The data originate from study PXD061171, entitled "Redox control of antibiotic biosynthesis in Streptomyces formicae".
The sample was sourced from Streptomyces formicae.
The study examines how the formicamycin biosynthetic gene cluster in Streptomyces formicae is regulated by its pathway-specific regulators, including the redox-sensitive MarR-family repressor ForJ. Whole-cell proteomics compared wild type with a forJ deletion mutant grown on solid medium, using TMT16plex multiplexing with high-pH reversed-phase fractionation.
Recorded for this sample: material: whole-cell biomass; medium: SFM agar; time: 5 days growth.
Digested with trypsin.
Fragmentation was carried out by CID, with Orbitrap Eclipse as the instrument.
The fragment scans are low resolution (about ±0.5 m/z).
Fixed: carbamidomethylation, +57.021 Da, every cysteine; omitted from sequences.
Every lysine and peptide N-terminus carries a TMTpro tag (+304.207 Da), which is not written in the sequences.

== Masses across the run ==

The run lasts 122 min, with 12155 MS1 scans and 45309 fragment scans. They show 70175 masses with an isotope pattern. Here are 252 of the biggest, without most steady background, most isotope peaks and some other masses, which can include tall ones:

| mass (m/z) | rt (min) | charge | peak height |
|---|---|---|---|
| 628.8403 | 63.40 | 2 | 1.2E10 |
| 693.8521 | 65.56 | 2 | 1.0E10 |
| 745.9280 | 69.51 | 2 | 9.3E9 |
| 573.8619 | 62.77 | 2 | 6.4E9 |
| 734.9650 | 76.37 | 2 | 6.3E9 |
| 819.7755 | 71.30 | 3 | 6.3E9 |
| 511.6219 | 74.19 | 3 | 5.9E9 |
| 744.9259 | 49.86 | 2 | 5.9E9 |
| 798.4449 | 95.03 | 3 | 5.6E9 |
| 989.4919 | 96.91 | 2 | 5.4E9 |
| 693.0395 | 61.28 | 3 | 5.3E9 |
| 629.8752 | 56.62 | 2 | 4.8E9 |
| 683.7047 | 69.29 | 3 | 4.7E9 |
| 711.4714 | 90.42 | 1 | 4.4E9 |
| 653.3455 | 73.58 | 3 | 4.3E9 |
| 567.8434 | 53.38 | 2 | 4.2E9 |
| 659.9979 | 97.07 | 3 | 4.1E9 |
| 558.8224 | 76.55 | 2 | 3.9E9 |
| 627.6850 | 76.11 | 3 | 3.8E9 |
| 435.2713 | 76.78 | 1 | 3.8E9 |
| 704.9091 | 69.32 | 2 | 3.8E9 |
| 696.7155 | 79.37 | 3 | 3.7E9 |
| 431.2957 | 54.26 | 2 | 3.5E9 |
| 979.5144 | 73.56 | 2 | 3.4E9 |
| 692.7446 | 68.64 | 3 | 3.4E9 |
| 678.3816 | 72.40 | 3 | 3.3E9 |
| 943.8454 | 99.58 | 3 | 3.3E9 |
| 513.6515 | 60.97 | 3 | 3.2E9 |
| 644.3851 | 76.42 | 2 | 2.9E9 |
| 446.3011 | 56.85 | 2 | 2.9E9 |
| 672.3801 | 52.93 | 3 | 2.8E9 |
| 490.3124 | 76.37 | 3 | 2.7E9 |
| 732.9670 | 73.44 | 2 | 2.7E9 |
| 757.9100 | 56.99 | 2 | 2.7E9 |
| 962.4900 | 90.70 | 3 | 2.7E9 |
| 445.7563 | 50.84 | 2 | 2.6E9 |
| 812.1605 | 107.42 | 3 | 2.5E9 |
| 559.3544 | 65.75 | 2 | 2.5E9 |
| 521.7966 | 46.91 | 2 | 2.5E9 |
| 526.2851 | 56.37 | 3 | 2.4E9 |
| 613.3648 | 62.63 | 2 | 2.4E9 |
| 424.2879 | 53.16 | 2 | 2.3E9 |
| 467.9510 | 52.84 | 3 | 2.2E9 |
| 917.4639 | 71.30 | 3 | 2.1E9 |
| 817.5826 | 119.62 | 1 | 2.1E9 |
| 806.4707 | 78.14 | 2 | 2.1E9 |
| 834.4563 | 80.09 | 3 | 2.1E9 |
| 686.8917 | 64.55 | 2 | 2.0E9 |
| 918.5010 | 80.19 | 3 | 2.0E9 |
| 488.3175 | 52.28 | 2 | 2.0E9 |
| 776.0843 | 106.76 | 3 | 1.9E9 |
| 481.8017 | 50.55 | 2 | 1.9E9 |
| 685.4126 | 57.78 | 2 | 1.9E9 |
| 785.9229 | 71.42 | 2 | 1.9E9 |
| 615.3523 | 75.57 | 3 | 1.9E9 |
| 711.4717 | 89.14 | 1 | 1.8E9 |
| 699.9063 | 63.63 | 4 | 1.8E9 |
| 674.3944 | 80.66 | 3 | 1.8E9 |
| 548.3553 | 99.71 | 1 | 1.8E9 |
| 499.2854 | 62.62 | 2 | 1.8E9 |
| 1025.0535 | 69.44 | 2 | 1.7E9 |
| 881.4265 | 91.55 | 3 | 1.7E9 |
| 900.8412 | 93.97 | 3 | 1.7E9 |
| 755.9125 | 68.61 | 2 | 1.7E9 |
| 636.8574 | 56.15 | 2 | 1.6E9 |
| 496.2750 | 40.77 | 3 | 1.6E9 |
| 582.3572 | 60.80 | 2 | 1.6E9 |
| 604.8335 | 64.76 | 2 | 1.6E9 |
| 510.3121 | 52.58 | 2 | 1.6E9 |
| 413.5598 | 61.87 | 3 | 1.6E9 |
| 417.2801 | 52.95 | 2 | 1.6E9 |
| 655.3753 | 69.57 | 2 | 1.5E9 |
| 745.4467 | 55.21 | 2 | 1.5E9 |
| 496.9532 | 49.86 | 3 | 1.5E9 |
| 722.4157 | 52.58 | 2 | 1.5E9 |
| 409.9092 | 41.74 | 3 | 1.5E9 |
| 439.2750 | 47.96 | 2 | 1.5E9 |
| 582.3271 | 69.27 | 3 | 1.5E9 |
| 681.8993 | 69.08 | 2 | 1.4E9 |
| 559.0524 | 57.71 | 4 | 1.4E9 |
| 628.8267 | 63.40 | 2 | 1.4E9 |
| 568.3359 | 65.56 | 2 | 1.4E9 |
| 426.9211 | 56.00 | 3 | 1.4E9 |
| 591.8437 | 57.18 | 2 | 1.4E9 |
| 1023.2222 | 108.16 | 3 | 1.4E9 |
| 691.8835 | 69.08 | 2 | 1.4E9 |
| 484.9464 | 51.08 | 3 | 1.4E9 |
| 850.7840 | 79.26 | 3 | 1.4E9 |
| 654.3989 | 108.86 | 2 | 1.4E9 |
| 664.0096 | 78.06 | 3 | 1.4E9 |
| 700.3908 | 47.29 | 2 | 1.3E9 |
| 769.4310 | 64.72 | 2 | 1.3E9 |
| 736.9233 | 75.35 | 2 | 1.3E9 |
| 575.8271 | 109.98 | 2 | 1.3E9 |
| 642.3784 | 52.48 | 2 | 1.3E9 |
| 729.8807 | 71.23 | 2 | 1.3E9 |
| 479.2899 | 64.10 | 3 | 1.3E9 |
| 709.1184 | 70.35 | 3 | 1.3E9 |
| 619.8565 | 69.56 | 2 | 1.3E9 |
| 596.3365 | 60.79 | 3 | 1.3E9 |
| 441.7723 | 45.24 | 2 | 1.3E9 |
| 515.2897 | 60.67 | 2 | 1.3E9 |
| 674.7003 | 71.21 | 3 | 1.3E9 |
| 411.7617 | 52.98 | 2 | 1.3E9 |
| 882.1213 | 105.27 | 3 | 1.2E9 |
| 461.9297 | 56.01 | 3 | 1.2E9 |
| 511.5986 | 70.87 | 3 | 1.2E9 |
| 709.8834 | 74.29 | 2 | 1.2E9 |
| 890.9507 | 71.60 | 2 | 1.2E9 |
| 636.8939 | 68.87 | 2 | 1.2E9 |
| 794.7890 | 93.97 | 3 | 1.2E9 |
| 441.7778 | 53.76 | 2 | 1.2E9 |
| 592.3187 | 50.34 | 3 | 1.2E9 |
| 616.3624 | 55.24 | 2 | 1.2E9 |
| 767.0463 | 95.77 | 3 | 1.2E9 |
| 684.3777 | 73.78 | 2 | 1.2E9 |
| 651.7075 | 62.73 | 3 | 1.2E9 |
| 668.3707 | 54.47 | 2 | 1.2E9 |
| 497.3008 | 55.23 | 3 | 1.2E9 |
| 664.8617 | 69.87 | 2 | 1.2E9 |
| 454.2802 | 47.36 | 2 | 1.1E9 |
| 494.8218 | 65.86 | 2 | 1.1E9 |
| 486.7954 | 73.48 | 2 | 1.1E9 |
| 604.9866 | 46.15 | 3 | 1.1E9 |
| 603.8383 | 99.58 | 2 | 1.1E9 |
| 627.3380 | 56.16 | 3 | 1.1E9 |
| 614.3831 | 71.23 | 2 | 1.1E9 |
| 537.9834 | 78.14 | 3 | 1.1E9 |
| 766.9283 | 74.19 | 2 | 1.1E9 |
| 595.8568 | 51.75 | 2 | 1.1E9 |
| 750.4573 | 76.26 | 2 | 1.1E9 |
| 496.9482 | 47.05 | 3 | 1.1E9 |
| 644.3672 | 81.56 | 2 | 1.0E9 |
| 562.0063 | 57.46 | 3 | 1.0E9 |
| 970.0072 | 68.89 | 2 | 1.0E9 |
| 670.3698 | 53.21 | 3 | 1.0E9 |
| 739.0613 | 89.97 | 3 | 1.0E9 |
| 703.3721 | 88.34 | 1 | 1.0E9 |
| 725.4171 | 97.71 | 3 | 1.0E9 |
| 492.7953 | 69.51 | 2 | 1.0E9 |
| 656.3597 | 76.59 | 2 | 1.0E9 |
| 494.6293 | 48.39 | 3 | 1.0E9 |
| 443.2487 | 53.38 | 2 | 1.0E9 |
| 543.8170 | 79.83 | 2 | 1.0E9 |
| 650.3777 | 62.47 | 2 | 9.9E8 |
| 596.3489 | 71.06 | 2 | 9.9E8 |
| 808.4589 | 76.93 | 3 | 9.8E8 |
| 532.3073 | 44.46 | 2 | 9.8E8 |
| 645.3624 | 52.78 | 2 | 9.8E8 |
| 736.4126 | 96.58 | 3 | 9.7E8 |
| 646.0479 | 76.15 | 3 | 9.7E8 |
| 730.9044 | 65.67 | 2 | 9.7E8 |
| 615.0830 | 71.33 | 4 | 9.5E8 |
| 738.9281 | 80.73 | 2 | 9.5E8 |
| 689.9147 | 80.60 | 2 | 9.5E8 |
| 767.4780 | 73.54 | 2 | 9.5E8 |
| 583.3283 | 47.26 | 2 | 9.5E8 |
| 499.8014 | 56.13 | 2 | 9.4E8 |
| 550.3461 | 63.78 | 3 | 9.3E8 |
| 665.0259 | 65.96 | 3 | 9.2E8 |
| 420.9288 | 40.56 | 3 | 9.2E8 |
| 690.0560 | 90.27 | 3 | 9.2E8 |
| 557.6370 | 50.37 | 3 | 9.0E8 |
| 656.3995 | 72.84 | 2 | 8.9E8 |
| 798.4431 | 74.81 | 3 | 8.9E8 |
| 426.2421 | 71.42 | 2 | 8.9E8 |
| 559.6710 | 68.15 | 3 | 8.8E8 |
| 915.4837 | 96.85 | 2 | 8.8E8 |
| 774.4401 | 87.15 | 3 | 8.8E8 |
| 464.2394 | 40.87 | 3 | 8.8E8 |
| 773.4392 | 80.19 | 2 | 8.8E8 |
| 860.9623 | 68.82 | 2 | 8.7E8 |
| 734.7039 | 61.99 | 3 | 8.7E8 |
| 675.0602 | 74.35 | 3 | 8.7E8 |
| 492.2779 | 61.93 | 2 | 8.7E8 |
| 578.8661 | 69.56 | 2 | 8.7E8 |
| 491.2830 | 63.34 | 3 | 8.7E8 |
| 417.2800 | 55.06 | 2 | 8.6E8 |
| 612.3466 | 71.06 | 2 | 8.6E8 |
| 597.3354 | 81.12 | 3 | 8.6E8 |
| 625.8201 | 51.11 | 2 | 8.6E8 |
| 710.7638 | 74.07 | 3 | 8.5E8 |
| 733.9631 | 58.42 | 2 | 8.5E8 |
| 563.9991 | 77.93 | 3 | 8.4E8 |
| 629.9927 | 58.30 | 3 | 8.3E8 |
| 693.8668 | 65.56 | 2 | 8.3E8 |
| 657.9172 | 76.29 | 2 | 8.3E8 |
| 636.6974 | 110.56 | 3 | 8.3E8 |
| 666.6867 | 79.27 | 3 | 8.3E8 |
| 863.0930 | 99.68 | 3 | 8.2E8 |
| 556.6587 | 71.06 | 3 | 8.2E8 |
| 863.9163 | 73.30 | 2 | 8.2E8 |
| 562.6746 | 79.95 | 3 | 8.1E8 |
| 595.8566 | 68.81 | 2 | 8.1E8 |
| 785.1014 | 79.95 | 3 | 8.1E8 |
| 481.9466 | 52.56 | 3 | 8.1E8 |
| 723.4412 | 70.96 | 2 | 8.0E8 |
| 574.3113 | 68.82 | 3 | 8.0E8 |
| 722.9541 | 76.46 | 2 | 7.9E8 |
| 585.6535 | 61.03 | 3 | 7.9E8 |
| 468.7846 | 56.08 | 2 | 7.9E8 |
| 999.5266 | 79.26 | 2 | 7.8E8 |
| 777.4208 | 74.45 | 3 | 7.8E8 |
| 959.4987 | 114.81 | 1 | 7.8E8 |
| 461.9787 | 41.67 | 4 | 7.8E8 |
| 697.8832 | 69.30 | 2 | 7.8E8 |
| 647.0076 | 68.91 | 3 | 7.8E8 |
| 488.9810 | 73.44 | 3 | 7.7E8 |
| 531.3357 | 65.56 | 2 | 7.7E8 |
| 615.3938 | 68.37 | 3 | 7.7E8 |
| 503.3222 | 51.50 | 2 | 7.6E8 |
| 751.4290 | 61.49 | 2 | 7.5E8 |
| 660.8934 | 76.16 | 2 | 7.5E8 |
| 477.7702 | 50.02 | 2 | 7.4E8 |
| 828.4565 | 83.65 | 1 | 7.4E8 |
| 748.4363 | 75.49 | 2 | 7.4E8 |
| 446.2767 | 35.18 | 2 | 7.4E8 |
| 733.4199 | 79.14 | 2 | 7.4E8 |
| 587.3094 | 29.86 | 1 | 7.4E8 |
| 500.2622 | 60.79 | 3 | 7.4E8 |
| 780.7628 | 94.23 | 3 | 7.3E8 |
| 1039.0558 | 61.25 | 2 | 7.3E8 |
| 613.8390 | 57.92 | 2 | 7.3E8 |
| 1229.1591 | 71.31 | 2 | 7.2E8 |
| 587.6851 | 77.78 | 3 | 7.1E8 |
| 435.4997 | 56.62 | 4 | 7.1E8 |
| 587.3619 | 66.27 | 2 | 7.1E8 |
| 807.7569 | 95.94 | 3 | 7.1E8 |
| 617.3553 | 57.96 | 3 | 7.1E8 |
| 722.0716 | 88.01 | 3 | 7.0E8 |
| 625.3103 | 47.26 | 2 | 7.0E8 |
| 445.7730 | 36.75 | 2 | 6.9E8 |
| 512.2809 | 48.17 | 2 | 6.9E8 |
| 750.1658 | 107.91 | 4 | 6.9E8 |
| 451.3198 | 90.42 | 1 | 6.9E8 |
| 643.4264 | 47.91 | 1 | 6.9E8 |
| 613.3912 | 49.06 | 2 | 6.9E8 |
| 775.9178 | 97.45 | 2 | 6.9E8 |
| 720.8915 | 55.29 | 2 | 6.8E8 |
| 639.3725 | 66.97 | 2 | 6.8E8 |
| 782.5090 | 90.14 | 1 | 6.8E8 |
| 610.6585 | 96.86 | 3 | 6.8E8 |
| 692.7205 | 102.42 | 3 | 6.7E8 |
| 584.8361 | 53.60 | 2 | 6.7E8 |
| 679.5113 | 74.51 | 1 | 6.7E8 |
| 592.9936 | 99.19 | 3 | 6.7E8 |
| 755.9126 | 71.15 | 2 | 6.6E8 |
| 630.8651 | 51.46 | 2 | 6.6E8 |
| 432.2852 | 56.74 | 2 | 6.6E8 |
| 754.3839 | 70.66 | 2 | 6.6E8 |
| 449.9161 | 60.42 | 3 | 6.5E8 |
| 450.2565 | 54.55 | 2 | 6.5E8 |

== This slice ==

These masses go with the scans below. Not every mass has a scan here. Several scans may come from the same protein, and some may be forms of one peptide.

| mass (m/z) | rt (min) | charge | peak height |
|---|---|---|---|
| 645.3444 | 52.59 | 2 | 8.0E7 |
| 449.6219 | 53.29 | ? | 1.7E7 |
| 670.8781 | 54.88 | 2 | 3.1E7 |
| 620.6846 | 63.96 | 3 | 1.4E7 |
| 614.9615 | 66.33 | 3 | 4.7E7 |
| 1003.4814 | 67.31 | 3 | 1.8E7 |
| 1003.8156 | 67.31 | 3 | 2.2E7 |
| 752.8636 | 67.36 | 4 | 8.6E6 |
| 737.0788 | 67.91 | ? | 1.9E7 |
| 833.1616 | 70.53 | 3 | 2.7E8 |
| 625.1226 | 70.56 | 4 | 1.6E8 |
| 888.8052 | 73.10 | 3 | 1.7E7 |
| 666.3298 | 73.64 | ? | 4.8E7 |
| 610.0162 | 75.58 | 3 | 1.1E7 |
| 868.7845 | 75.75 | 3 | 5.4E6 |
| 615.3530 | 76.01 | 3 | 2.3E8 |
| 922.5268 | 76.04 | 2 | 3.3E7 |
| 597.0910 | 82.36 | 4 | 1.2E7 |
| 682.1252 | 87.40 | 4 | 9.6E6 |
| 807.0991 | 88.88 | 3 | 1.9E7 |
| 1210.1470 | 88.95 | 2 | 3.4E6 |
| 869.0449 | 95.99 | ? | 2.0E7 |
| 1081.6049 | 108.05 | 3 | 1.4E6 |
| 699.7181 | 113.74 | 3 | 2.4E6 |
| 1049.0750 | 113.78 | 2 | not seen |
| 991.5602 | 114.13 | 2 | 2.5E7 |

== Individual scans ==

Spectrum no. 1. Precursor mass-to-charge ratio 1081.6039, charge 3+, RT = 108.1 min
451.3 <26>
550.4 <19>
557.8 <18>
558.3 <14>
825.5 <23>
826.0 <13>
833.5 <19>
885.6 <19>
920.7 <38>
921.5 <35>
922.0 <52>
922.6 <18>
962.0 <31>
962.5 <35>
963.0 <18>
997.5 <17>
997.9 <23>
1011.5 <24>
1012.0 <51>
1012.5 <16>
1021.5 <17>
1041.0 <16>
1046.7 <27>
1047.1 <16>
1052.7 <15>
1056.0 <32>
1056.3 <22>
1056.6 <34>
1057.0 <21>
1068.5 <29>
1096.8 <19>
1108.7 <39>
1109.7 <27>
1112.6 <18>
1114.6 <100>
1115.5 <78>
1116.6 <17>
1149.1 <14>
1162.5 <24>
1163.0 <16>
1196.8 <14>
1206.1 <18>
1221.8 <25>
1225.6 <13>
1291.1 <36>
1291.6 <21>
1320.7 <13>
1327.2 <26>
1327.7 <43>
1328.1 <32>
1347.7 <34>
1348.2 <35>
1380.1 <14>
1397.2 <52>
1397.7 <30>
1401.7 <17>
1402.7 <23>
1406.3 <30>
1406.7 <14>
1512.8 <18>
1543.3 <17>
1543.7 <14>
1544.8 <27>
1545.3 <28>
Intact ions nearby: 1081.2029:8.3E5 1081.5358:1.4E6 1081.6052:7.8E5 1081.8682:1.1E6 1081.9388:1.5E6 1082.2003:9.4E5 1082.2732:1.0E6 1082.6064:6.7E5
Peak assignments: 451.3 is y1 | 550.4 is y2 | 833.5 is y5 | 920.7 is y6 | 1108.7 is y8 | 1221.8 is y9 | 1320.7 is y10 | 1406.3 is y25++ | 997.5 is b7 | 1112.6 is b8 | 1512.8 is b12 | 825.5 is b13++ | 962.5 is b16++ | 1012.0 is b17++ | 1068.5 is b18++ | 1096.8 is b19++ | 1162.5 is b20++ | 1291.1 is b23++ | 1347.7 is b24++ | 1397.2 is b25++ | 1196.8 is b21-H2O++ | 1109.7 is y8 iso1
Hits:
- QPVAAILDAAEEHSADVIGMSGLLVK	0.99
From: Methionine synthase (KY5_1460c, A0A291Q4M2)

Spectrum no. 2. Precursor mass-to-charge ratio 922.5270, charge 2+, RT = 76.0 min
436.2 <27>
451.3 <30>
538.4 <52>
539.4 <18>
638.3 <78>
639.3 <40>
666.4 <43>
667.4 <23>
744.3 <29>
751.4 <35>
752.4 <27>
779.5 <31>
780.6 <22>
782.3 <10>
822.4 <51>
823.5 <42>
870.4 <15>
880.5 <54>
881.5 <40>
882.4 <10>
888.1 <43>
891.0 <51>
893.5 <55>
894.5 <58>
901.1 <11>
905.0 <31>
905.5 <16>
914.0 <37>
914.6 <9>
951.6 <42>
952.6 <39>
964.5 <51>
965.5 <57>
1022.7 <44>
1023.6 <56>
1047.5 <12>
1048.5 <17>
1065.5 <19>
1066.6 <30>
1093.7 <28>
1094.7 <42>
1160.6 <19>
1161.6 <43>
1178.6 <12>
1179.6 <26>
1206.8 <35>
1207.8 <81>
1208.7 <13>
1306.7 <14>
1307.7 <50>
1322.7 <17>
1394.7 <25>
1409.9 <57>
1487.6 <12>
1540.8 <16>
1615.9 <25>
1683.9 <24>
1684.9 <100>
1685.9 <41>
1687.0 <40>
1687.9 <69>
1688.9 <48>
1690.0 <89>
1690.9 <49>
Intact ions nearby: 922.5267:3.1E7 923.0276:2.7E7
Peak assignments: 451.3 is y1 | 538.4 is y2 | 666.4 is y3 | 779.5 is y4 | 880.5 is y5 | 951.6 is y6 | 1022.7 is y7 | 1093.7 is y8 | 1206.8 is y9 | 436.2 is b1 | 638.3 is b3 | 751.4 is b4 | 822.4 is b5 | 893.5 is b6 | 964.5 is b7 | 1065.5 is b8 | 1178.6 is b9 | 1306.7 is b10 | 1047.5 is b8-H2O | 1160.6 is b9-H2O | 539.4 is y2 iso1 | 639.3 is b3 iso1 | 667.4 is y3 iso1
Hits:
- MSDLAAATLQSK	0.99
From: Transcriptional regulator, MarR family (KY5_5522c, A0A291QFG2)

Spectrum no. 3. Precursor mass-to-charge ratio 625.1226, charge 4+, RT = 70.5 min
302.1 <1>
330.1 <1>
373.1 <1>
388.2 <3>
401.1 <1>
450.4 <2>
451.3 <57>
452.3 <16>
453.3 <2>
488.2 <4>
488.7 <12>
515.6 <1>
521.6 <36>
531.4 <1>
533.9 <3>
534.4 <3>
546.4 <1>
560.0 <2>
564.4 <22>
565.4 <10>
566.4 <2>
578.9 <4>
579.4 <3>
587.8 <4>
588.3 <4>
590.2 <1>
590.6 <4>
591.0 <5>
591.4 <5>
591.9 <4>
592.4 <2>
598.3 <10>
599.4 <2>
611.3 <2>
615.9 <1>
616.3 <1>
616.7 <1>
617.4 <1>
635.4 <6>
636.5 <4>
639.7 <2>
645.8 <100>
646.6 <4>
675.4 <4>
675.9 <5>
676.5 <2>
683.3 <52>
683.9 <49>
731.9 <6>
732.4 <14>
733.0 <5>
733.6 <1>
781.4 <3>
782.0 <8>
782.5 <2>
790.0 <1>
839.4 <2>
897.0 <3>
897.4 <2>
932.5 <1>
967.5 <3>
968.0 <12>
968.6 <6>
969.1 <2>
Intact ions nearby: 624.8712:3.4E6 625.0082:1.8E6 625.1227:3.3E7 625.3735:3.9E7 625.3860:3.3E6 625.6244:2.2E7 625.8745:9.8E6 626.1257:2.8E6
Peak assignments: 451.3 is y1 | 564.4 is y2 | 635.4 is y3 | 591.4 is b5++ | 675.4 is b7++ | 732.4 is b8++ | 452.3 is y1 iso1 | 565.4 is y2 iso1
Hits:
- TEVKDPALVDDAALK	0.99
From: Phosphotransferase system IIB component (KY5_3042c, A0A291Q8D2)

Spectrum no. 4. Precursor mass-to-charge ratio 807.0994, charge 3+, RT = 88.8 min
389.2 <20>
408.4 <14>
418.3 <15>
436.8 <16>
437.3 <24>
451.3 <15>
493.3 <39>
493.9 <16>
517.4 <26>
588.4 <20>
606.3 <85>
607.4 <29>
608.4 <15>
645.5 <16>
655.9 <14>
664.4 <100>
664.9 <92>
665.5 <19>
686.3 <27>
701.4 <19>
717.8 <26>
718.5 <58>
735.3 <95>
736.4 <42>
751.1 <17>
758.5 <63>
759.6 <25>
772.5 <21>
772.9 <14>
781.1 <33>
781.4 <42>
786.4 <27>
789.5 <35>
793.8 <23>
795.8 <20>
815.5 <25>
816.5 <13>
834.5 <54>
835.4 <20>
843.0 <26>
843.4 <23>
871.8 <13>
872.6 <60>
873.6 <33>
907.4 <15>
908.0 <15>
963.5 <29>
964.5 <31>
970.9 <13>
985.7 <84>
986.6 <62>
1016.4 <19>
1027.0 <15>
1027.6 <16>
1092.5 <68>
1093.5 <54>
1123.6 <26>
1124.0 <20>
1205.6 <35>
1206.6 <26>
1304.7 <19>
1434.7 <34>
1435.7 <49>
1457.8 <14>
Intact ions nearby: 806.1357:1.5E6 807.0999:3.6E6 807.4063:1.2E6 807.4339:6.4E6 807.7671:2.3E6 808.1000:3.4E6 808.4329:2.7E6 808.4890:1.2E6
Peak assignments: 389.2 is y3 | 606.3 is y5 | 735.3 is y6 | 834.5 is y7 | 963.5 is y8 | 1092.5 is y9 | 1205.6 is y10 | 1434.7 is y12 | 717.8 is y12++ | 418.3 is b1 | 517.4 is b2 | 588.4 is b3 | 645.5 is b4 | 758.5 is b5 | 815.5 is b6 | 872.6 is b7 | 985.7 is b8 | 664.4 is b11++ | 843.0 is b14++ | 1123.6 is b19++ | 793.8 is b13++ or y14-H2O++ | 907.4 is b15++ or y17-H2O++ | 607.4 is y5 iso1 | 736.4 is y6 iso1 | 759.6 is b5 iso1 | 816.5 is b6 iso1 | 835.4 is y7 iso1 | 873.6 is b7 iso1 | 986.6 is b8 iso1 | 1093.5 is y9 iso1 | 1206.6 is y10 iso1
Hits:
- IVAGLGGIDNIEEVEGCITR	0.80
- IVAGLGGLDNIEEVEGCITR	0.15
From: Phosphotransferase system IIB component (KY5_3042c, A0A291Q8D2)

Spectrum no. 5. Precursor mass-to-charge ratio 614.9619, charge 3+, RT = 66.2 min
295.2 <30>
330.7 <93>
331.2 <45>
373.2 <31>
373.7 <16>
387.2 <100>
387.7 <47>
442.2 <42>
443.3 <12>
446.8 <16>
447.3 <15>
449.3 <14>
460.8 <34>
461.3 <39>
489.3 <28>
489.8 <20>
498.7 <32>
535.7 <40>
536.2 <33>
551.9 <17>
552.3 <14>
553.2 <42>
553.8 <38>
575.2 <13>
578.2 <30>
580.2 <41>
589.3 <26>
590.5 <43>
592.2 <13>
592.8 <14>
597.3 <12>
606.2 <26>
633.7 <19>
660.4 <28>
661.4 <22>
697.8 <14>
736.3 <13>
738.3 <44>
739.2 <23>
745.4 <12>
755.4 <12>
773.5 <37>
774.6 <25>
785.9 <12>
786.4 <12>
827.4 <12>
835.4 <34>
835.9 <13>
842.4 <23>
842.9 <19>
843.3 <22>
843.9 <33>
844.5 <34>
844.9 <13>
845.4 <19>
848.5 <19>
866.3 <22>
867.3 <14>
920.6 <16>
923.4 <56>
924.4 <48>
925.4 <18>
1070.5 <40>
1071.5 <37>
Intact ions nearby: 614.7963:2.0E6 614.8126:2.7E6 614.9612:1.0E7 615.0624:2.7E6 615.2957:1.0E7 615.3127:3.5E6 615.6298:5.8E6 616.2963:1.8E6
Peak assignments: 449.3 is y3 | 578.2 is y4 | 738.3 is y5 | 866.3 is y6 | 923.4 is y7 | 1070.5 is y8 | 535.7 is y8++ | 592.2 is y9++ | 442.2 is b1 | 589.3 is b2 | 295.2 is b2++ | 660.4 is b3 | 330.7 is b3++ | 773.5 is b4 | 387.2 is b4++ | 920.6 is b5 | 460.8 is b5++ | 489.3 is b6++ | 553.2 is b7++ | 697.8 is b9++ | 443.3 is b1 iso1 | 739.2 is y5 iso1 | 867.3 is y6 iso1
Hits:
- HFAIFGQCENCR	0.99
From: Nickel uptake regulation protein NUR / Ferric uptake regulation protein FUR (KY5_3784c, A0A291QAY9)

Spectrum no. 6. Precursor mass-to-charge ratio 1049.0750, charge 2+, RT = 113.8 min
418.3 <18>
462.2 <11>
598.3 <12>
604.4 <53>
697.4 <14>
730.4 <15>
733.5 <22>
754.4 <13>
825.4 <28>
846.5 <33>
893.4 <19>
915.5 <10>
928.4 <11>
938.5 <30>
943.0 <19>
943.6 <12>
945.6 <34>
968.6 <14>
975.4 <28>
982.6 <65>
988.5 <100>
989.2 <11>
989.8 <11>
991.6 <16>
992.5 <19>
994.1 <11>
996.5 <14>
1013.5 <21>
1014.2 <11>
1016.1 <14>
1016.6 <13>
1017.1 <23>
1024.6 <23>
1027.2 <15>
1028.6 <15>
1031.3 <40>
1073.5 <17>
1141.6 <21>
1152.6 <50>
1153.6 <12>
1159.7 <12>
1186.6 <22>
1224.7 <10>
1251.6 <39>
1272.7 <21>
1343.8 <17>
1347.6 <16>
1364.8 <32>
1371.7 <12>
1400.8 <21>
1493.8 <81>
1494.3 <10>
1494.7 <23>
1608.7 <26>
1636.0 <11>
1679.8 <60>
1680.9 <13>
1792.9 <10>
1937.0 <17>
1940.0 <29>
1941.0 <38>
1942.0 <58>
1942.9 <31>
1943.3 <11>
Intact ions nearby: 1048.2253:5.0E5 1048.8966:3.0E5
Peak assignments: 462.2 is y4 | 754.4 is y6 | 825.4 is y7 | 938.5 is y8 | 1152.6 is y10 | 1251.6 is y11 | 1364.8 is y12 | 1493.8 is y13 | 1608.7 is y14 | 1679.8 is y15 | 418.3 is b1 | 604.4 is b3 | 733.5 is b4 | 846.5 is b5 | 945.6 is b6 | 1159.7 is b8 | 1272.7 is b9 | 1343.8 is b10 | 1636.0 is b12 | 982.6 is b15++ | 1028.6 is b7-H2O | 1141.6 is b8-H2O | 1153.6 is y10 iso1 | 1680.9 is y15 iso1
Hits:
- LADELVTLLAYEATRD	0.99
From: Uracil phosphoribosyltransferase (upp, A0ABY3WU00)

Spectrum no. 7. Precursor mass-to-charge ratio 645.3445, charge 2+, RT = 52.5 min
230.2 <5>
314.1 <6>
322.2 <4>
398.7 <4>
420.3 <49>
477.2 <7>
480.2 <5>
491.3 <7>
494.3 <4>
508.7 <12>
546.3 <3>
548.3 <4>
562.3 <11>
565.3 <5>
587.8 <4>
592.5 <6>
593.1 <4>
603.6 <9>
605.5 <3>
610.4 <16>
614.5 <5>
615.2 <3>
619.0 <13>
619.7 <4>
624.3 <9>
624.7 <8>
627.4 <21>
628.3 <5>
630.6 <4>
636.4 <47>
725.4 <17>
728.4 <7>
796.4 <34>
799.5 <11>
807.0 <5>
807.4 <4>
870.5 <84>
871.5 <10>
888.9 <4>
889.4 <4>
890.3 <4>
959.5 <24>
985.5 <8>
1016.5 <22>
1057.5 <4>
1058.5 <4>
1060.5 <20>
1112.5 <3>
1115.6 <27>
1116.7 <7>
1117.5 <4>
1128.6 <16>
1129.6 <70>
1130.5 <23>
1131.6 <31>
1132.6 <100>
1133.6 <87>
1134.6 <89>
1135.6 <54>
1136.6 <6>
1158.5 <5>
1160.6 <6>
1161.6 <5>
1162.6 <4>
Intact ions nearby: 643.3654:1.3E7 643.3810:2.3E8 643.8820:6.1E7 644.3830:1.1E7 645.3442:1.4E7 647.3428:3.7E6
Peak assignments: 494.3 is y4 | 565.3 is y5 | 728.4 is y6 | 799.5 is y7 | 870.5 is y8 | 420.3 is b1 | 491.3 is b2 | 562.3 is b3 | 725.4 is b4 | 796.4 is b5 | 959.5 is b6 | 1016.5 is b7 | 1115.6 is b8 | 314.1 is y3-NH3 | 477.2 is y4-NH3 | 548.3 is y5-NH3 | 636.4 is p-H2O++ | 871.5 is y8 iso1 | 1116.7 is b8 iso1
Hits:
- DAAYAYGVR	0.99
From: Elongation factor 4 (lepA, A0A291Q854)

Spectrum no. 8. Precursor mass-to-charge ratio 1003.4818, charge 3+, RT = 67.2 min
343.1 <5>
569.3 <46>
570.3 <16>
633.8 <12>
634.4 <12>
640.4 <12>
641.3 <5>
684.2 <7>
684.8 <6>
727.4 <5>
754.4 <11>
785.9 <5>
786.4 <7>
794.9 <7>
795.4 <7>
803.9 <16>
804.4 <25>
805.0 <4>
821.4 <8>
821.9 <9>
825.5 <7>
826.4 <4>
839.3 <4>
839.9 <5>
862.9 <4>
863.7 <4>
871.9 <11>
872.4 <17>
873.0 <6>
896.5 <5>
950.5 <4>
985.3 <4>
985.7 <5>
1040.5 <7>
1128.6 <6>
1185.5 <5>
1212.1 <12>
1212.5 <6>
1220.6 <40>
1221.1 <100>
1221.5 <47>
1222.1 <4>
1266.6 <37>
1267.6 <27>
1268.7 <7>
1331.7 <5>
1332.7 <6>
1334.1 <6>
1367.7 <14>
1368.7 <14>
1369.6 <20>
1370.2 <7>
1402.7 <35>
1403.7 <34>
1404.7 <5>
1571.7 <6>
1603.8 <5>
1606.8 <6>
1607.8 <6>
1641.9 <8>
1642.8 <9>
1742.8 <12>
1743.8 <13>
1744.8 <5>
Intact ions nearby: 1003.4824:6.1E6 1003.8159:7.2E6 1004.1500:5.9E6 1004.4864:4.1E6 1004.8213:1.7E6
Peak assignments: 343.1 is y3 | 569.3 is y5 | 640.4 is y6 | 754.4 is y7 | 825.5 is y8 | 896.5 is y9 | 1040.5 is y11 | 1266.6 is y13 | 633.8 is y13++ | 1367.7 is y14 | 1606.8 is y17 | 803.9 is y17++ | 839.9 is y18++ | 727.4 is b4 | 1331.7 is b12 | 1402.7 is b13 | 785.9 is b15++ | 1641.9 is b16 | 821.4 is b16++ | 1742.8 is b17 | 872.4 is b17++ | 1221.1 is b25++ | 1369.6 is b28++ | 794.9 is y17-H2O++ | 862.9 is b17-H2O++ | 570.3 is y5 iso1 | 641.3 is y6 iso1 | 826.4 is y8 iso1 | 1267.6 is y13 iso1 | 1403.7 is b13 iso1 | 1607.8 is y17 iso1 | 1642.8 is b16 iso1 | 1743.8 is b17 iso1
Hits:
- FAGFGGSGGSSDAPAATPEGSAANAPEAPR	0.90
From: UL36 very large tegument protein (KY5_6700, A0A291QJH9)

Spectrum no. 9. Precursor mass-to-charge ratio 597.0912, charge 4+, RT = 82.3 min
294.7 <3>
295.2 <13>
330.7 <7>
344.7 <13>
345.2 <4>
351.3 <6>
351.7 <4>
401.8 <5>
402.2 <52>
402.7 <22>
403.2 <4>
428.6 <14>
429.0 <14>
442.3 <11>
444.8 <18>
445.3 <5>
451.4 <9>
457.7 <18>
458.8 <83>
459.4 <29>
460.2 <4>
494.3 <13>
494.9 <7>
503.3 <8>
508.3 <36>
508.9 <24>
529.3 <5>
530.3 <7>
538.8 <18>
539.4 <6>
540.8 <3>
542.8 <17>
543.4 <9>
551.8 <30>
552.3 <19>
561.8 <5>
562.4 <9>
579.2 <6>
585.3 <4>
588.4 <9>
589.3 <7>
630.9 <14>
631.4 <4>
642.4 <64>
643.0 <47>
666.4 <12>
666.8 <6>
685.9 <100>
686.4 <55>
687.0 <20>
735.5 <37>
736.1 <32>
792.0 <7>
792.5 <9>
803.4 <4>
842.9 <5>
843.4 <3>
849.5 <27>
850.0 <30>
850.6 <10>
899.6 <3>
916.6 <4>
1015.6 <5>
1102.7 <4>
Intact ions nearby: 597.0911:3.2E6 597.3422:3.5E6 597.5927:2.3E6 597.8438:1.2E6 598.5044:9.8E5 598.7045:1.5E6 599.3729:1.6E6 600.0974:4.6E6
Peak assignments: 451.4 is y1 | 588.4 is y2 | 351.3 is y3++ | 529.3 is y7++ | 642.4 is y9++ | 685.9 is y10++ | 457.7 is y10+++ | 735.5 is y11++ | 792.0 is y12++ | 849.5 is y13++ | 442.3 is b1 | 344.7 is b3++ | 803.4 is b4 | 402.2 is b4++ | 916.6 is b5 | 458.8 is b5++ | 1015.6 is b6 | 508.3 is b6++ | 1102.7 is b7 | 551.8 is b7++ | 842.9 is b13++
Hits:
- HFVDLVSPEALGDLHK	0.99
From: Transcriptional regulator, MarR family (KY5_5522c, A0A291QFG2)

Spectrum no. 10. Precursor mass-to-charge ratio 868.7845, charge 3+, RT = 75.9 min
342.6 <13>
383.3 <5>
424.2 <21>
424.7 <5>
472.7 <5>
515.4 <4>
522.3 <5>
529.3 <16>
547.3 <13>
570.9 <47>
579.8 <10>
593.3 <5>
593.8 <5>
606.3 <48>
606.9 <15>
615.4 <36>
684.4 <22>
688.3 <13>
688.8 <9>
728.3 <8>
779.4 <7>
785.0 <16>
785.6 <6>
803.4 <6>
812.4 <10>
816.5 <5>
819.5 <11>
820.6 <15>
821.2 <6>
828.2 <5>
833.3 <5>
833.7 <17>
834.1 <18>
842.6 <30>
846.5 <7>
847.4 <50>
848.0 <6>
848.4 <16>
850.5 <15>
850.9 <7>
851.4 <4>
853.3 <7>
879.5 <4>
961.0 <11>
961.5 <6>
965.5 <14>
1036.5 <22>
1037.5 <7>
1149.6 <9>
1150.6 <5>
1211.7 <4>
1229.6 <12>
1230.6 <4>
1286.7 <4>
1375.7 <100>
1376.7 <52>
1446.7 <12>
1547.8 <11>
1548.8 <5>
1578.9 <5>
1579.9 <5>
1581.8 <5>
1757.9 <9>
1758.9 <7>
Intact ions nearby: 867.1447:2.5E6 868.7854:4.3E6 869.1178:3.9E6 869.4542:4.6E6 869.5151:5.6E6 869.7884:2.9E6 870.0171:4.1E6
Peak assignments: 522.3 is y4 | 779.4 is y6 | 850.5 is y7 | 965.5 is y8 | 1036.5 is y9 | 1149.6 is y10 | 1375.7 is y12 | 688.3 is y12++ | 1446.7 is y13 | 1547.8 is y14 | 1757.9 is y16 | 879.5 is y16++ | 961.0 is y17++ | 547.3 is b3 | 684.4 is b4 | 342.6 is b4++ | 847.4 is b5 | 424.2 is b5++ | 472.7 is b6++ | 579.8 is b8++ | 1229.6 is b9 | 615.4 is b9++ | 728.3 is b11++ | 785.0 is b12++ | 820.6 is b13++ | 570.9 is b8-H2O++ | 1211.7 is b9-H2O | 606.3 is b9-H2O++ | 819.5 is a5 | 529.3 is b3-H2O or b7++ | 1037.5 is y9 iso1 | 1150.6 is y10 iso1 | 1230.6 is b9 iso1 | 1376.7 is y12 iso1 | 1548.8 is y14 iso1 | 1758.9 is y16 iso1
Hits:
- NGAHYPLTAPELADAQETFVR	0.99
From: Methionine synthase (KY5_1460c, A0A291Q4M2)

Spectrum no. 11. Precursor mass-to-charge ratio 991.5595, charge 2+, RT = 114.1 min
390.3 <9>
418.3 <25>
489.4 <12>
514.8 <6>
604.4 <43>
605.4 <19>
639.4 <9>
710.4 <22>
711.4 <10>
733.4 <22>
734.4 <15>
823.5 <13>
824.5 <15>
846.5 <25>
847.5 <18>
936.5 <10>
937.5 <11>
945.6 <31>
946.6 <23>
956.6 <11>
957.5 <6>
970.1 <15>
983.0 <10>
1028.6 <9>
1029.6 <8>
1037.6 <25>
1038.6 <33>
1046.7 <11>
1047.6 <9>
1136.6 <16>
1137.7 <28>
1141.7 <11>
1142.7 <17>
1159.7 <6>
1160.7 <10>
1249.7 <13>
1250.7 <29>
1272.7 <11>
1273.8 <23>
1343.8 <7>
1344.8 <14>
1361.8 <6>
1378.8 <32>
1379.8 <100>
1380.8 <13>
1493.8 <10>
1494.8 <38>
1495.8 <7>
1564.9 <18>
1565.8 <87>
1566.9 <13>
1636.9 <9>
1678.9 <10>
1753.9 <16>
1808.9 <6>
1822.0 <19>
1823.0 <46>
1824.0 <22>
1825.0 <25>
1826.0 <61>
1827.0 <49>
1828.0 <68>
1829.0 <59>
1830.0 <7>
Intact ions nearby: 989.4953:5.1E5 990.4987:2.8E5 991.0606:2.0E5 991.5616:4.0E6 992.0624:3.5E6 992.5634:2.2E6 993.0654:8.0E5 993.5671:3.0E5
Against scan 6, this peptide measures about 115.03 Da lighter. The peaks in common include scan 6's b1, b3, b4, b5, b6, b8, b9 and b10. Moved by the same mass: that scan's y6 to 639.4 (y5 here), y7 to 710.4 (y6 here), y8 to 823.5 (y7 here), y10 to 1037.6 (y9 here), y11 to 1136.6 (y10 here).
Peak assignments: 639.4 is y5 | 710.4 is y6 | 823.5 is y7 | 936.5 is y8 | 1037.6 is y9 | 1136.6 is y10 | 1249.7 is y11 | 1378.8 is y12 | 1493.8 is y13 | 1564.9 is y14 | 418.3 is b1 | 489.4 is b2 | 604.4 is b3 | 733.4 is b4 | 846.5 is b5 | 945.6 is b6 | 1046.7 is b7 | 1159.7 is b8 | 1272.7 is b9 | 1343.8 is b10 | 1361.8 is y12-NH3 | 1028.6 is b7-H2O | 1141.7 is b8-H2O | 390.3 is a1 | 605.4 is b3 iso1 | 711.4 is y6 iso1 | 946.6 is b6 iso1 | 1047.6 is b7 iso1
Hits:
- LADELVTLLAYEATR	0.99
From: Uracil phosphoribosyltransferase (upp, A0ABY3WU00)

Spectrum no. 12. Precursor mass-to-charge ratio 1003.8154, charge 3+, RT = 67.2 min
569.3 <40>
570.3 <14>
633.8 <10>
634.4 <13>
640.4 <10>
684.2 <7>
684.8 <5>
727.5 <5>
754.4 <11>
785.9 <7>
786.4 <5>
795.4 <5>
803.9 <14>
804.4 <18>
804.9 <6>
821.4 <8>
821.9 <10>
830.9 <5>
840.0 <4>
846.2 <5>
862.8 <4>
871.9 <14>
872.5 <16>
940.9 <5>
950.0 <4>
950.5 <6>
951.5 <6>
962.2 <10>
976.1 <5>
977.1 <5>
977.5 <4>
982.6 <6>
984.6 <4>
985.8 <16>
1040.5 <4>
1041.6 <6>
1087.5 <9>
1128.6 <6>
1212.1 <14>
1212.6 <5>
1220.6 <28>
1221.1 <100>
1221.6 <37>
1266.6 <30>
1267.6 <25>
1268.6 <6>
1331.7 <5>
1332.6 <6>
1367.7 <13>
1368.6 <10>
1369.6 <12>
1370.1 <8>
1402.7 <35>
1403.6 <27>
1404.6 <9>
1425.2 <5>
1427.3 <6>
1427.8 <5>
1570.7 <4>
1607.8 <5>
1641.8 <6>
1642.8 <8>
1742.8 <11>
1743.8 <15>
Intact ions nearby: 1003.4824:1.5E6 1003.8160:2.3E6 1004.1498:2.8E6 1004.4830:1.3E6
Peak assignments: 569.3 is y5 | 640.4 is y6 | 754.4 is y7 | 1040.5 is y11 | 1266.6 is y13 | 633.8 is y13++ | 1367.7 is y14 | 803.9 is y17++ | 727.5 is b4 | 1331.7 is b12 | 1402.7 is b13 | 1570.7 is b15 | 785.9 is b15++ | 1641.8 is b16 | 821.4 is b16++ | 1742.8 is b17 | 871.9 is b17++ | 1220.6 is b25++ | 1369.6 is b28++ | 1212.1 is b25-H2O++ or b25-NH3++ | 570.3 is y5 iso1 | 1267.6 is y13 iso1 | 1368.6 is y14 iso1 | 1403.6 is b13 iso1
Hits:
- FAGFGGSGGSSDAPAATPEGSAANAPEAPR at M+1	0.85
- something else	0.15
From: UL36 very large tegument protein (KY5_6700, A0A291QJH9)

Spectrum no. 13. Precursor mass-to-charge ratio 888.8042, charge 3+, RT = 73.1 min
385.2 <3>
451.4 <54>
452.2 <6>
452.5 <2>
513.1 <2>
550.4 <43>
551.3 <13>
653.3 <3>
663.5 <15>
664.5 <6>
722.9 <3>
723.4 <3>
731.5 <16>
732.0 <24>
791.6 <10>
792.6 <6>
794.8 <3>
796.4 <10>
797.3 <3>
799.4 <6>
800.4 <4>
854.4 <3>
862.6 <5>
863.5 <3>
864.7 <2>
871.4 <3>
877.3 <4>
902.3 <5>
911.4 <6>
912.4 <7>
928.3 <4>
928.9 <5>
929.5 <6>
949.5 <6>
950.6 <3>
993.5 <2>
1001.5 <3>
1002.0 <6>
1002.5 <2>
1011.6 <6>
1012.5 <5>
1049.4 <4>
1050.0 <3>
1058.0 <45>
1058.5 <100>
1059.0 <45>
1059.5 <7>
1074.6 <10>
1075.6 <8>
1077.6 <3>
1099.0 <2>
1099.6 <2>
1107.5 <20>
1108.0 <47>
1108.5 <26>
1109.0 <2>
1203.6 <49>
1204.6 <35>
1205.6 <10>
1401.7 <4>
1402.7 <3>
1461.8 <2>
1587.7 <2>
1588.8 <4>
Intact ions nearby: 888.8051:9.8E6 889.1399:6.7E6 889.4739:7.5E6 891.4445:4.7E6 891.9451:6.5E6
Peak assignments: 451.4 is y1 | 550.4 is y2 | 663.5 is y3 | 791.6 is y4 | 862.6 is y5 | 949.5 is y6 | 1077.6 is y7 | 1461.8 is y11 | 731.5 is y11++ | 796.4 is b5 | 911.4 is b6 | 1074.6 is b7 | 1203.6 is b8 | 1401.7 is b10 | 1587.7 is b12 | 1001.5 is b16++ | 1058.5 is b17++ | 1108.0 is b18++ | 452.2 is y1 iso1 | 551.3 is y2 iso1 | 664.5 is y3 iso1 | 792.6 is y4 iso1 | 797.3 is b5 iso1 | 863.5 is y5 iso1 | 950.6 is y6 iso1 | 1075.6 is b7 iso1 | 1204.6 is b8 iso1 | 1402.7 is b10 iso1
Hits:
- GYASLDYEPTGEQSAQLVK	0.99
From: Elongation factor 4 (lepA, A0A291Q854)

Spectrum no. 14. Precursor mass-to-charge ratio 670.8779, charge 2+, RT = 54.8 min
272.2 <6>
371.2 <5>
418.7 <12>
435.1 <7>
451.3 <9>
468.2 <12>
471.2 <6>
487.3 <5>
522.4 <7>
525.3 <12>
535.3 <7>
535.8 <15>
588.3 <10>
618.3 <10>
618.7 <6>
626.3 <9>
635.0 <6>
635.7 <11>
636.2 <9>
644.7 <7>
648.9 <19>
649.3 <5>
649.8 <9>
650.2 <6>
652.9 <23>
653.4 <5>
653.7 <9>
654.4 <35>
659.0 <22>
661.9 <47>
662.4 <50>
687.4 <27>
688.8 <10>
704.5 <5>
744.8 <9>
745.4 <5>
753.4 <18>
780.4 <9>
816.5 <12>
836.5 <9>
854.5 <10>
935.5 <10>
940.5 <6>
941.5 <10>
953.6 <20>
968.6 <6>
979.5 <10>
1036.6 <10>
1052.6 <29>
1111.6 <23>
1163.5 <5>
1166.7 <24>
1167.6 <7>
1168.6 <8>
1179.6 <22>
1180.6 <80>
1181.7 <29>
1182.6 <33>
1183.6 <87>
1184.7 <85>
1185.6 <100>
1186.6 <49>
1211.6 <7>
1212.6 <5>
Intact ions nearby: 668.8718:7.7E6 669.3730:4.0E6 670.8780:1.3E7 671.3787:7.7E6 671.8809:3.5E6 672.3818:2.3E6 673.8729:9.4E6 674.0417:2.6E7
Peak assignments: 487.3 is y4 | 588.3 is y5 | 687.4 is y6 | 816.5 is y7 | 979.5 is y8 | 525.3 is b2 | 654.4 is b3 | 753.4 is b4 | 854.5 is b5 | 953.6 is b6 | 1052.6 is b7 | 1166.7 is b8 | 272.2 is y2-NH3 | 371.2 is y3-NH3 | 836.5 is b5-H2O | 935.5 is b6-H2O | 626.3 is a3 | 661.9 is p-H2O++ | 1167.6 is b8 iso1
Hits:
- GYEVTVVNR	0.99
From: Pyridine nucleotide-disulfide oxidoreductase (KY5_6203c, A0A291QHN6)

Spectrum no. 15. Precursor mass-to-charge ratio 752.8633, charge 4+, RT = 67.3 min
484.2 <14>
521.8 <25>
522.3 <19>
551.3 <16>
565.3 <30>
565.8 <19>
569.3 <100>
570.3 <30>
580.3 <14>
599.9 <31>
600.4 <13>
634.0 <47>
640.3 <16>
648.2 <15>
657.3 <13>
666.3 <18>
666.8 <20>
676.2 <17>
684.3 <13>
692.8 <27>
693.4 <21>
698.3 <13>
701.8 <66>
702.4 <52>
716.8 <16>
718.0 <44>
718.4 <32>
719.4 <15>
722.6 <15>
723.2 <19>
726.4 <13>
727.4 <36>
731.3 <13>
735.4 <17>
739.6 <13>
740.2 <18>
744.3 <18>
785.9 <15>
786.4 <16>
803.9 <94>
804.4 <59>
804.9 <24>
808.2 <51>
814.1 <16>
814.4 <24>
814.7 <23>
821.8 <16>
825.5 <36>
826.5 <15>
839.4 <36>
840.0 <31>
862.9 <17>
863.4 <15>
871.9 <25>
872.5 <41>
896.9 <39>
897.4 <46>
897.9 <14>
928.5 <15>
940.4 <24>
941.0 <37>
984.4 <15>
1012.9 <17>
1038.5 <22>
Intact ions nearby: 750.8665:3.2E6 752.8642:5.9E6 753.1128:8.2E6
Same neutral mass as scan 8, at another charge and at about the same time. Recurring here: scan 8's b4, b15++, y5, y6, y8, y13++, y17++ and y18++.
Peak assignments: 569.3 is y5 | 640.3 is y6 | 825.5 is y8 | 634.0 is y13++ | 803.9 is y17++ | 839.4 is y18++ | 896.9 is y19++ | 940.4 is y20++ | 580.3 is b3 | 727.4 is b4 | 928.5 is b7 | 785.9 is b15++ | 871.9 is b17++ | 551.3 is y5-H2O | 570.3 is y5 iso1 | 826.5 is y8 iso1
Hits:
- FAGFGGSGGSSDAPAATPEGSAANAPEAPR	0.99
From: UL36 very large tegument protein (KY5_6700, A0A291QJH9)

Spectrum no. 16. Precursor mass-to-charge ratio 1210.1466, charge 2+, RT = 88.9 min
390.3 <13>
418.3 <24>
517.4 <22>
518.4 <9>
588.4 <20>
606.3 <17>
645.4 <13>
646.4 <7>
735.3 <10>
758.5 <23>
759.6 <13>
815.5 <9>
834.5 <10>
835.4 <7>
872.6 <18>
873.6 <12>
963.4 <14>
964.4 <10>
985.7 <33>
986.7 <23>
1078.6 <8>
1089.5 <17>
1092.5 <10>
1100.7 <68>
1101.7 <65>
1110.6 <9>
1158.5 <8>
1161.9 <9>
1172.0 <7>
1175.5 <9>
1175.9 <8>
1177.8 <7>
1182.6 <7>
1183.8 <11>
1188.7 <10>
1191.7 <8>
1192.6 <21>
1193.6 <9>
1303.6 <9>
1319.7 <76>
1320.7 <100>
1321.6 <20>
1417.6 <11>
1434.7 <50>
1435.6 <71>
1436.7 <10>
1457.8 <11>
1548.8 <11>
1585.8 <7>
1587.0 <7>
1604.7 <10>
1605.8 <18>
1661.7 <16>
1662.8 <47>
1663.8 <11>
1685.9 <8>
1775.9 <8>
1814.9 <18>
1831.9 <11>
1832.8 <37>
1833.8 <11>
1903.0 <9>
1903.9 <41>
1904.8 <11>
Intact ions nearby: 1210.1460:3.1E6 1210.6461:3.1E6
Peak assignments: 606.3 is y5 | 735.3 is y6 | 834.5 is y7 | 963.4 is y8 | 1092.5 is y9 | 1319.7 is y11 | 1434.7 is y12 | 1604.7 is y14 | 1661.7 is y15 | 1831.9 is y17 | 1903.0 is y18 | 418.3 is b1 | 517.4 is b2 | 588.4 is b3 | 645.4 is b4 | 758.5 is b5 | 815.5 is b6 | 872.6 is b7 | 985.7 is b8 | 1100.7 is b9 | 1585.8 is b13 | 1188.7 is y10-NH3 | 1417.6 is y12-NH3 | 1814.9 is y17-NH3 | 390.3 is a1 | 518.4 is b2 iso1 | 646.4 is b4 iso1 | 759.6 is b5 iso1 | 873.6 is b7 iso1 | 964.4 is y8 iso1 | 986.7 is b8 iso1 | 1587.0 is b13 iso1
Hits:
- IVAGLGGIDNIEEVEGCITR	0.80
- IVAGLGGLDNIEEVEGCITR	0.15
From: Phosphotransferase system IIB component (KY5_3042c, A0A291Q8D2)

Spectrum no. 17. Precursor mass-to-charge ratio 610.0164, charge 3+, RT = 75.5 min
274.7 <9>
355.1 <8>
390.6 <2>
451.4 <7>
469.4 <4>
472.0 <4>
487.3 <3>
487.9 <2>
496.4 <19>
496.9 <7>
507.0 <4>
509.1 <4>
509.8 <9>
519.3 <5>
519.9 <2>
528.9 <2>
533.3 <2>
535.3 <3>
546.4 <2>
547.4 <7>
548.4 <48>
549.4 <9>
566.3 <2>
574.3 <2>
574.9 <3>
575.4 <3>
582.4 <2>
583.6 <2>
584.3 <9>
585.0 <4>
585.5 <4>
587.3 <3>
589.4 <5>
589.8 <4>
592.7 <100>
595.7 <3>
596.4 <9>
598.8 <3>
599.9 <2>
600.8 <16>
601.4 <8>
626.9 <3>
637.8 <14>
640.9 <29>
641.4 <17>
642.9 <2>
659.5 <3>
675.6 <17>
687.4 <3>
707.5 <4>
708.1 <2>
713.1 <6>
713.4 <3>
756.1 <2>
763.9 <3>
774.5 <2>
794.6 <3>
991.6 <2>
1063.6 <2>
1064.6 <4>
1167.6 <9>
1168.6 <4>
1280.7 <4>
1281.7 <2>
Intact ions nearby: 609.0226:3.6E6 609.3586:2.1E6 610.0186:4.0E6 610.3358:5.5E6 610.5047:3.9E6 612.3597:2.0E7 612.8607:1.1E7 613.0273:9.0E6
Peak assignments: 451.4 is y1 | 548.4 is y2 | 274.7 is y2++ | 546.4 is b2 | 659.5 is b3 | 774.5 is b4 | 469.4 is b5++ | 1167.6 is b7 | 584.3 is b7++ | 1280.7 is b8 | 640.9 is b8++ | 549.4 is y2 iso1 | 1168.6 is b7 iso1 | 1281.7 is b8 iso1
Hits:
- QIIDYDDIPK	0.98
From: Multimodular transpeptidase-transglycosylase (KY5_4042c, A0A291QB82)

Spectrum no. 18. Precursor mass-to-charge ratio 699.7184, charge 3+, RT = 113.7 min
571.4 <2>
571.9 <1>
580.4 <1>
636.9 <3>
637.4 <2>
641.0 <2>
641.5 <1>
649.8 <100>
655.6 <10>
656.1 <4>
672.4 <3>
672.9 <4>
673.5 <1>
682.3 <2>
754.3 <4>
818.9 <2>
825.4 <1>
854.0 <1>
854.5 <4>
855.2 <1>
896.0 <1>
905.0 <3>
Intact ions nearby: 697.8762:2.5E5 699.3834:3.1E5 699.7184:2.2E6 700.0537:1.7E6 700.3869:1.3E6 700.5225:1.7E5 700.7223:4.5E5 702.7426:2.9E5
Peak assignments: 754.3 is y6 | 636.9 is b9++ | 672.4 is b10++ | 571.4 is b8-H2O++
Hits:
- LADELVTLLAYEATRD	0.60
- something else	0.40
From: Uracil phosphoribosyltransferase (upp, A0ABY3WU00), if the peptide is right

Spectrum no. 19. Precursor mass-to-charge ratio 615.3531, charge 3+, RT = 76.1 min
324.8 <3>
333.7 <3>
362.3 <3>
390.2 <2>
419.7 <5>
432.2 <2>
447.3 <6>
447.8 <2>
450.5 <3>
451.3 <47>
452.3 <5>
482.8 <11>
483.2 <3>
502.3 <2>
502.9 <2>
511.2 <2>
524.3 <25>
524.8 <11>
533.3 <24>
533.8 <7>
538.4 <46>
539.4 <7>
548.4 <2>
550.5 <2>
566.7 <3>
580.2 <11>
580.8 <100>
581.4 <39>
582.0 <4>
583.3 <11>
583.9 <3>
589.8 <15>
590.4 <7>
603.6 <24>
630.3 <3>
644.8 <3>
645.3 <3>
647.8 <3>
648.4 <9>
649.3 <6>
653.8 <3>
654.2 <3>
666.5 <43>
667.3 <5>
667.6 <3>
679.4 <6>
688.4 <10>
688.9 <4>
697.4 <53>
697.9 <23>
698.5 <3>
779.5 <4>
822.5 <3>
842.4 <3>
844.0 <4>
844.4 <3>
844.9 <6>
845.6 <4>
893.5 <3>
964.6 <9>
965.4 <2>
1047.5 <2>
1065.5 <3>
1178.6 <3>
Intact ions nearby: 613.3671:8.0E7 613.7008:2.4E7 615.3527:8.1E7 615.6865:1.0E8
The same neutral mass as scan 2, at another charge and at about the same time. Shared peaks include scan 2's b6, b7, b8, b9, y1, y2, y3 and y4.
Peak assignments: 451.3 is y1 | 538.4 is y2 | 666.5 is y3 | 779.5 is y4 | 822.5 is b5 | 893.5 is b6 | 447.3 is b6++ | 964.6 is b7 | 482.8 is b7++ | 1065.5 is b8 | 533.3 is b8++ | 1178.6 is b9 | 589.8 is b9++ | 697.4 is b11++ | 648.4 is y3-H2O | 524.3 is b8-H2O++ | 580.8 is b9-H2O++ | 688.4 is b11-H2O++ | 452.3 is y1 iso1 | 539.4 is y2 iso1 | 667.3 is y3 iso1 | 965.4 is b7 iso1
Hits:
- MSDLAAATLQSK	0.99
From: Transcriptional regulator, MarR family (KY5_5522c, A0A291QFG2)

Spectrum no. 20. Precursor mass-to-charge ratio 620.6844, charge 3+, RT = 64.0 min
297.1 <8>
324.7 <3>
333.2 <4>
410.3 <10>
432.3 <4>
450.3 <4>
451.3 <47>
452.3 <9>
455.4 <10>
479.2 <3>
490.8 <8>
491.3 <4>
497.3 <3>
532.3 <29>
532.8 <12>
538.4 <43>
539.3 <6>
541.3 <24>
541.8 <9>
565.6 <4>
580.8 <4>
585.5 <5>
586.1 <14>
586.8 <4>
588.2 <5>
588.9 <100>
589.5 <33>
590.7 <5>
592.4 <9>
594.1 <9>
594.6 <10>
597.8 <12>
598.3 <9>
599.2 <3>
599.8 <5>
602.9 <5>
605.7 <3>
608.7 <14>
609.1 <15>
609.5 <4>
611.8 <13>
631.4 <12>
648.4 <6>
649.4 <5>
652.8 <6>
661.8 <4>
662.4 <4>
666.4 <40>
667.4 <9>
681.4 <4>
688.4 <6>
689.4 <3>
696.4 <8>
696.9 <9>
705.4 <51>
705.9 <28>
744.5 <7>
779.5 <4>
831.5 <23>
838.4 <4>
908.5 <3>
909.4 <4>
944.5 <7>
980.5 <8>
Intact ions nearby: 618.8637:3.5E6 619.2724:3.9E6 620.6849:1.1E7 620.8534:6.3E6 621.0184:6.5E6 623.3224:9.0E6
Compared with scan 2, this peptide measures about 15.99 Da heavier. Recurring here: that scan's y1, y2, y3 and y4. Shifted by that mass: scan 2's b5 to 838.4, b6 to 909.4, b7 to 980.5.
Peak assignments: 451.3 is y1 | 538.4 is y2 | 666.4 is y3 | 779.5 is y4 | 838.4 is b5 | 909.4 is b6 | 455.4 is b6++ | 980.5 is b7 | 490.8 is b7++ | 541.3 is b8++ | 597.8 is b9++ | 648.4 is y3-H2O | 532.3 is b8-H2O++ | 588.9 is b9-H2O++ | 667.4 is y3 iso1
Hits:
- M(ox)SDLAAATLQSK	0.99
From: Transcriptional regulator, MarR family (KY5_5522c, A0A291QFG2)

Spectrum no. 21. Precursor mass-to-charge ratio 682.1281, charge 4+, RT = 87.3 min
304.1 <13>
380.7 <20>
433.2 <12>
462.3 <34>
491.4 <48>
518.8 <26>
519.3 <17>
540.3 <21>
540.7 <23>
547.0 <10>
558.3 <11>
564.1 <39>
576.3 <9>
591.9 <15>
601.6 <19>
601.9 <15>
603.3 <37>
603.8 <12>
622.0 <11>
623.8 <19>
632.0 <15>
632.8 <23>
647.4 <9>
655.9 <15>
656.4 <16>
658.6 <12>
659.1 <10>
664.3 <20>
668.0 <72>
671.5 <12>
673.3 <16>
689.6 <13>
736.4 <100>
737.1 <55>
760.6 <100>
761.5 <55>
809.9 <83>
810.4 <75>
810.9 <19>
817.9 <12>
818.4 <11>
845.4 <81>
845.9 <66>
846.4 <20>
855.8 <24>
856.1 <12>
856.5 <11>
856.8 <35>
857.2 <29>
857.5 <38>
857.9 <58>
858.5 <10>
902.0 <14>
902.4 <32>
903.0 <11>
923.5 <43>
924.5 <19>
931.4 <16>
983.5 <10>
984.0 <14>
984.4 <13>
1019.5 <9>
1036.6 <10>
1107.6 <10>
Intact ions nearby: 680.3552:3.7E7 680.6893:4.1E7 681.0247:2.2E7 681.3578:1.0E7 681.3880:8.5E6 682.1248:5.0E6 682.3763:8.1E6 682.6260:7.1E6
Peak assignments: 736.4 is y3 | 603.3 is y7++ | 668.0 is y8++ | 491.4 is y9+++ | 809.9 is y10++ | 845.4 is y11++ | 564.1 is y11+++ | 902.4 is y12++ | 601.9 is y12+++ | 984.0 is y13++ | 576.3 is b3 | 689.6 is b4 | 760.6 is b5 | 923.5 is b6 | 1036.6 is b7 | 1107.6 is b8 | 817.9 is b12++ | 931.4 is b14++ | 671.5 is b4-H2O | 857.5 is b13-H2O++ | 761.5 is b5 iso1 | 924.5 is b6 iso1
Hits:
- ALSLAYLAFHENPEEEKR	0.99
From: Enhanced intracellular survival protein (KY5_3702, A0A291QA97)

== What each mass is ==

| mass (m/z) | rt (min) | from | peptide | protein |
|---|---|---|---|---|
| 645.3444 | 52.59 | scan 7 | DAAYAYGVR | lepA |
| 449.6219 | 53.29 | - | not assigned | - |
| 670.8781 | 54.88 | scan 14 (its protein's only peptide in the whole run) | GYEVTVVNR | Pyridine nucleotide-disulfide oxidoreductase (A0A291QHN6) (rests on one peptide) |
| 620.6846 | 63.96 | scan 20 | M(ox)SDLAAATLQSK | Transcriptional regulator, MarR family (A0A291QFG2) |
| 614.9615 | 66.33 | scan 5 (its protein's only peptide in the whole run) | HFAIFGQCENCR | Nickel uptake regulation protein NUR / Ferric uptake regulation protein FUR (A0A291QAY9) (rests on one peptide) |
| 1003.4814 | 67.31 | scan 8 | FAGFGGSGGSSDAPAATPEGSAANAPEAPR | UL36 very large tegument protein (A0A291QJH9) |
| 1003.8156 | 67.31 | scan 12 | FAGFGGSGGSSDAPAATPEGSAANAPEAPR at M+1 | UL36 very large tegument protein (A0A291QJH9) |
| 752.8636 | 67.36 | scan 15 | FAGFGGSGGSSDAPAATPEGSAANAPEAPR | UL36 very large tegument protein (A0A291QJH9) |
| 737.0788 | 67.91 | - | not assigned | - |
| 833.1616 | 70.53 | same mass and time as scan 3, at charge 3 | TEVKDPALVDDAALK | Phosphotransferase system IIB component (A0A291Q8D2) |
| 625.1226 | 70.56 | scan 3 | TEVKDPALVDDAALK | Phosphotransferase system IIB component (A0A291Q8D2) |
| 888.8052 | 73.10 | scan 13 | GYASLDYEPTGEQSAQLVK | lepA |
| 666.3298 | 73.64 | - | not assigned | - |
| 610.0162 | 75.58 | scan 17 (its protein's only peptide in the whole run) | QIIDYDDIPK | Multimodular transpeptidase-transglycosylase (A0A291QB82) (rests on one peptide) |
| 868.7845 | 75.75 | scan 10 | NGAHYPLTAPELADAQETFVR | Methionine synthase (A0A291Q4M2) |
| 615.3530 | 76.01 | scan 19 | MSDLAAATLQSK | Transcriptional regulator, MarR family (A0A291QFG2) |
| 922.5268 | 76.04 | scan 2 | MSDLAAATLQSK | Transcriptional regulator, MarR family (A0A291QFG2) |
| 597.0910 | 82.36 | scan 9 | HFVDLVSPEALGDLHK | Transcriptional regulator, MarR family (A0A291QFG2) |
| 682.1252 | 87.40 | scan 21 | ALSLAYLAFHENPEEEKR | Enhanced intracellular survival protein (A0A291QA97) |
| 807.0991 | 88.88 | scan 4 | IVAGLGGIDNIEEVEGCITR (I or L uncertain) | Phosphotransferase system IIB component (A0A291Q8D2) |
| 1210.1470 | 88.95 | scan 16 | IVAGLGGIDNIEEVEGCITR (I or L uncertain) | Phosphotransferase system IIB component (A0A291Q8D2) |
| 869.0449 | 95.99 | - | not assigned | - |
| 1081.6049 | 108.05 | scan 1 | QPVAAILDAAEEHSADVIGMSGLLVK | Methionine synthase (A0A291Q4M2) |
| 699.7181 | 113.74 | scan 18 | LADELVTLLAYEATRD (uncertain) | upp, if the peptide is right |
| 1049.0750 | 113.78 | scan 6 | LADELVTLLAYEATRD | upp |
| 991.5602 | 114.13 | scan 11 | LADELVTLLAYEATR | upp |

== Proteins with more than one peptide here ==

- Scans 1 and 10: 2 peptides of Methionine synthase (KY5_1460c, A0A291Q4M2). These scans cover residues 289-309 and 788-813 of its 1187 residues.
- Scans 2, 9, 19 and 20: 2 peptides of Transcriptional regulator, MarR family (KY5_5522c, A0A291QFG2). These scans cover residues 62-73 and 127-142 of its 158 residues.
- Scans 3, 4 and 16: 2 peptides of Phosphotransferase system IIB component (KY5_3042c, A0A291Q8D2). These scans cover residues 8-27 and 30-44 of its 77 residues.
- Scans 6 and 11: 2 peptides of Uracil phosphoribosyltransferase (upp, A0ABY3WU00). These scans cover residues 31-46 of its 211 residues. Scan 18 may belong here too.
- Scans 7 and 13: 2 peptides of Elongation factor 4 (lepA, A0A291Q854). These scans cover residues 483-501 and 521-529 of its 623 residues.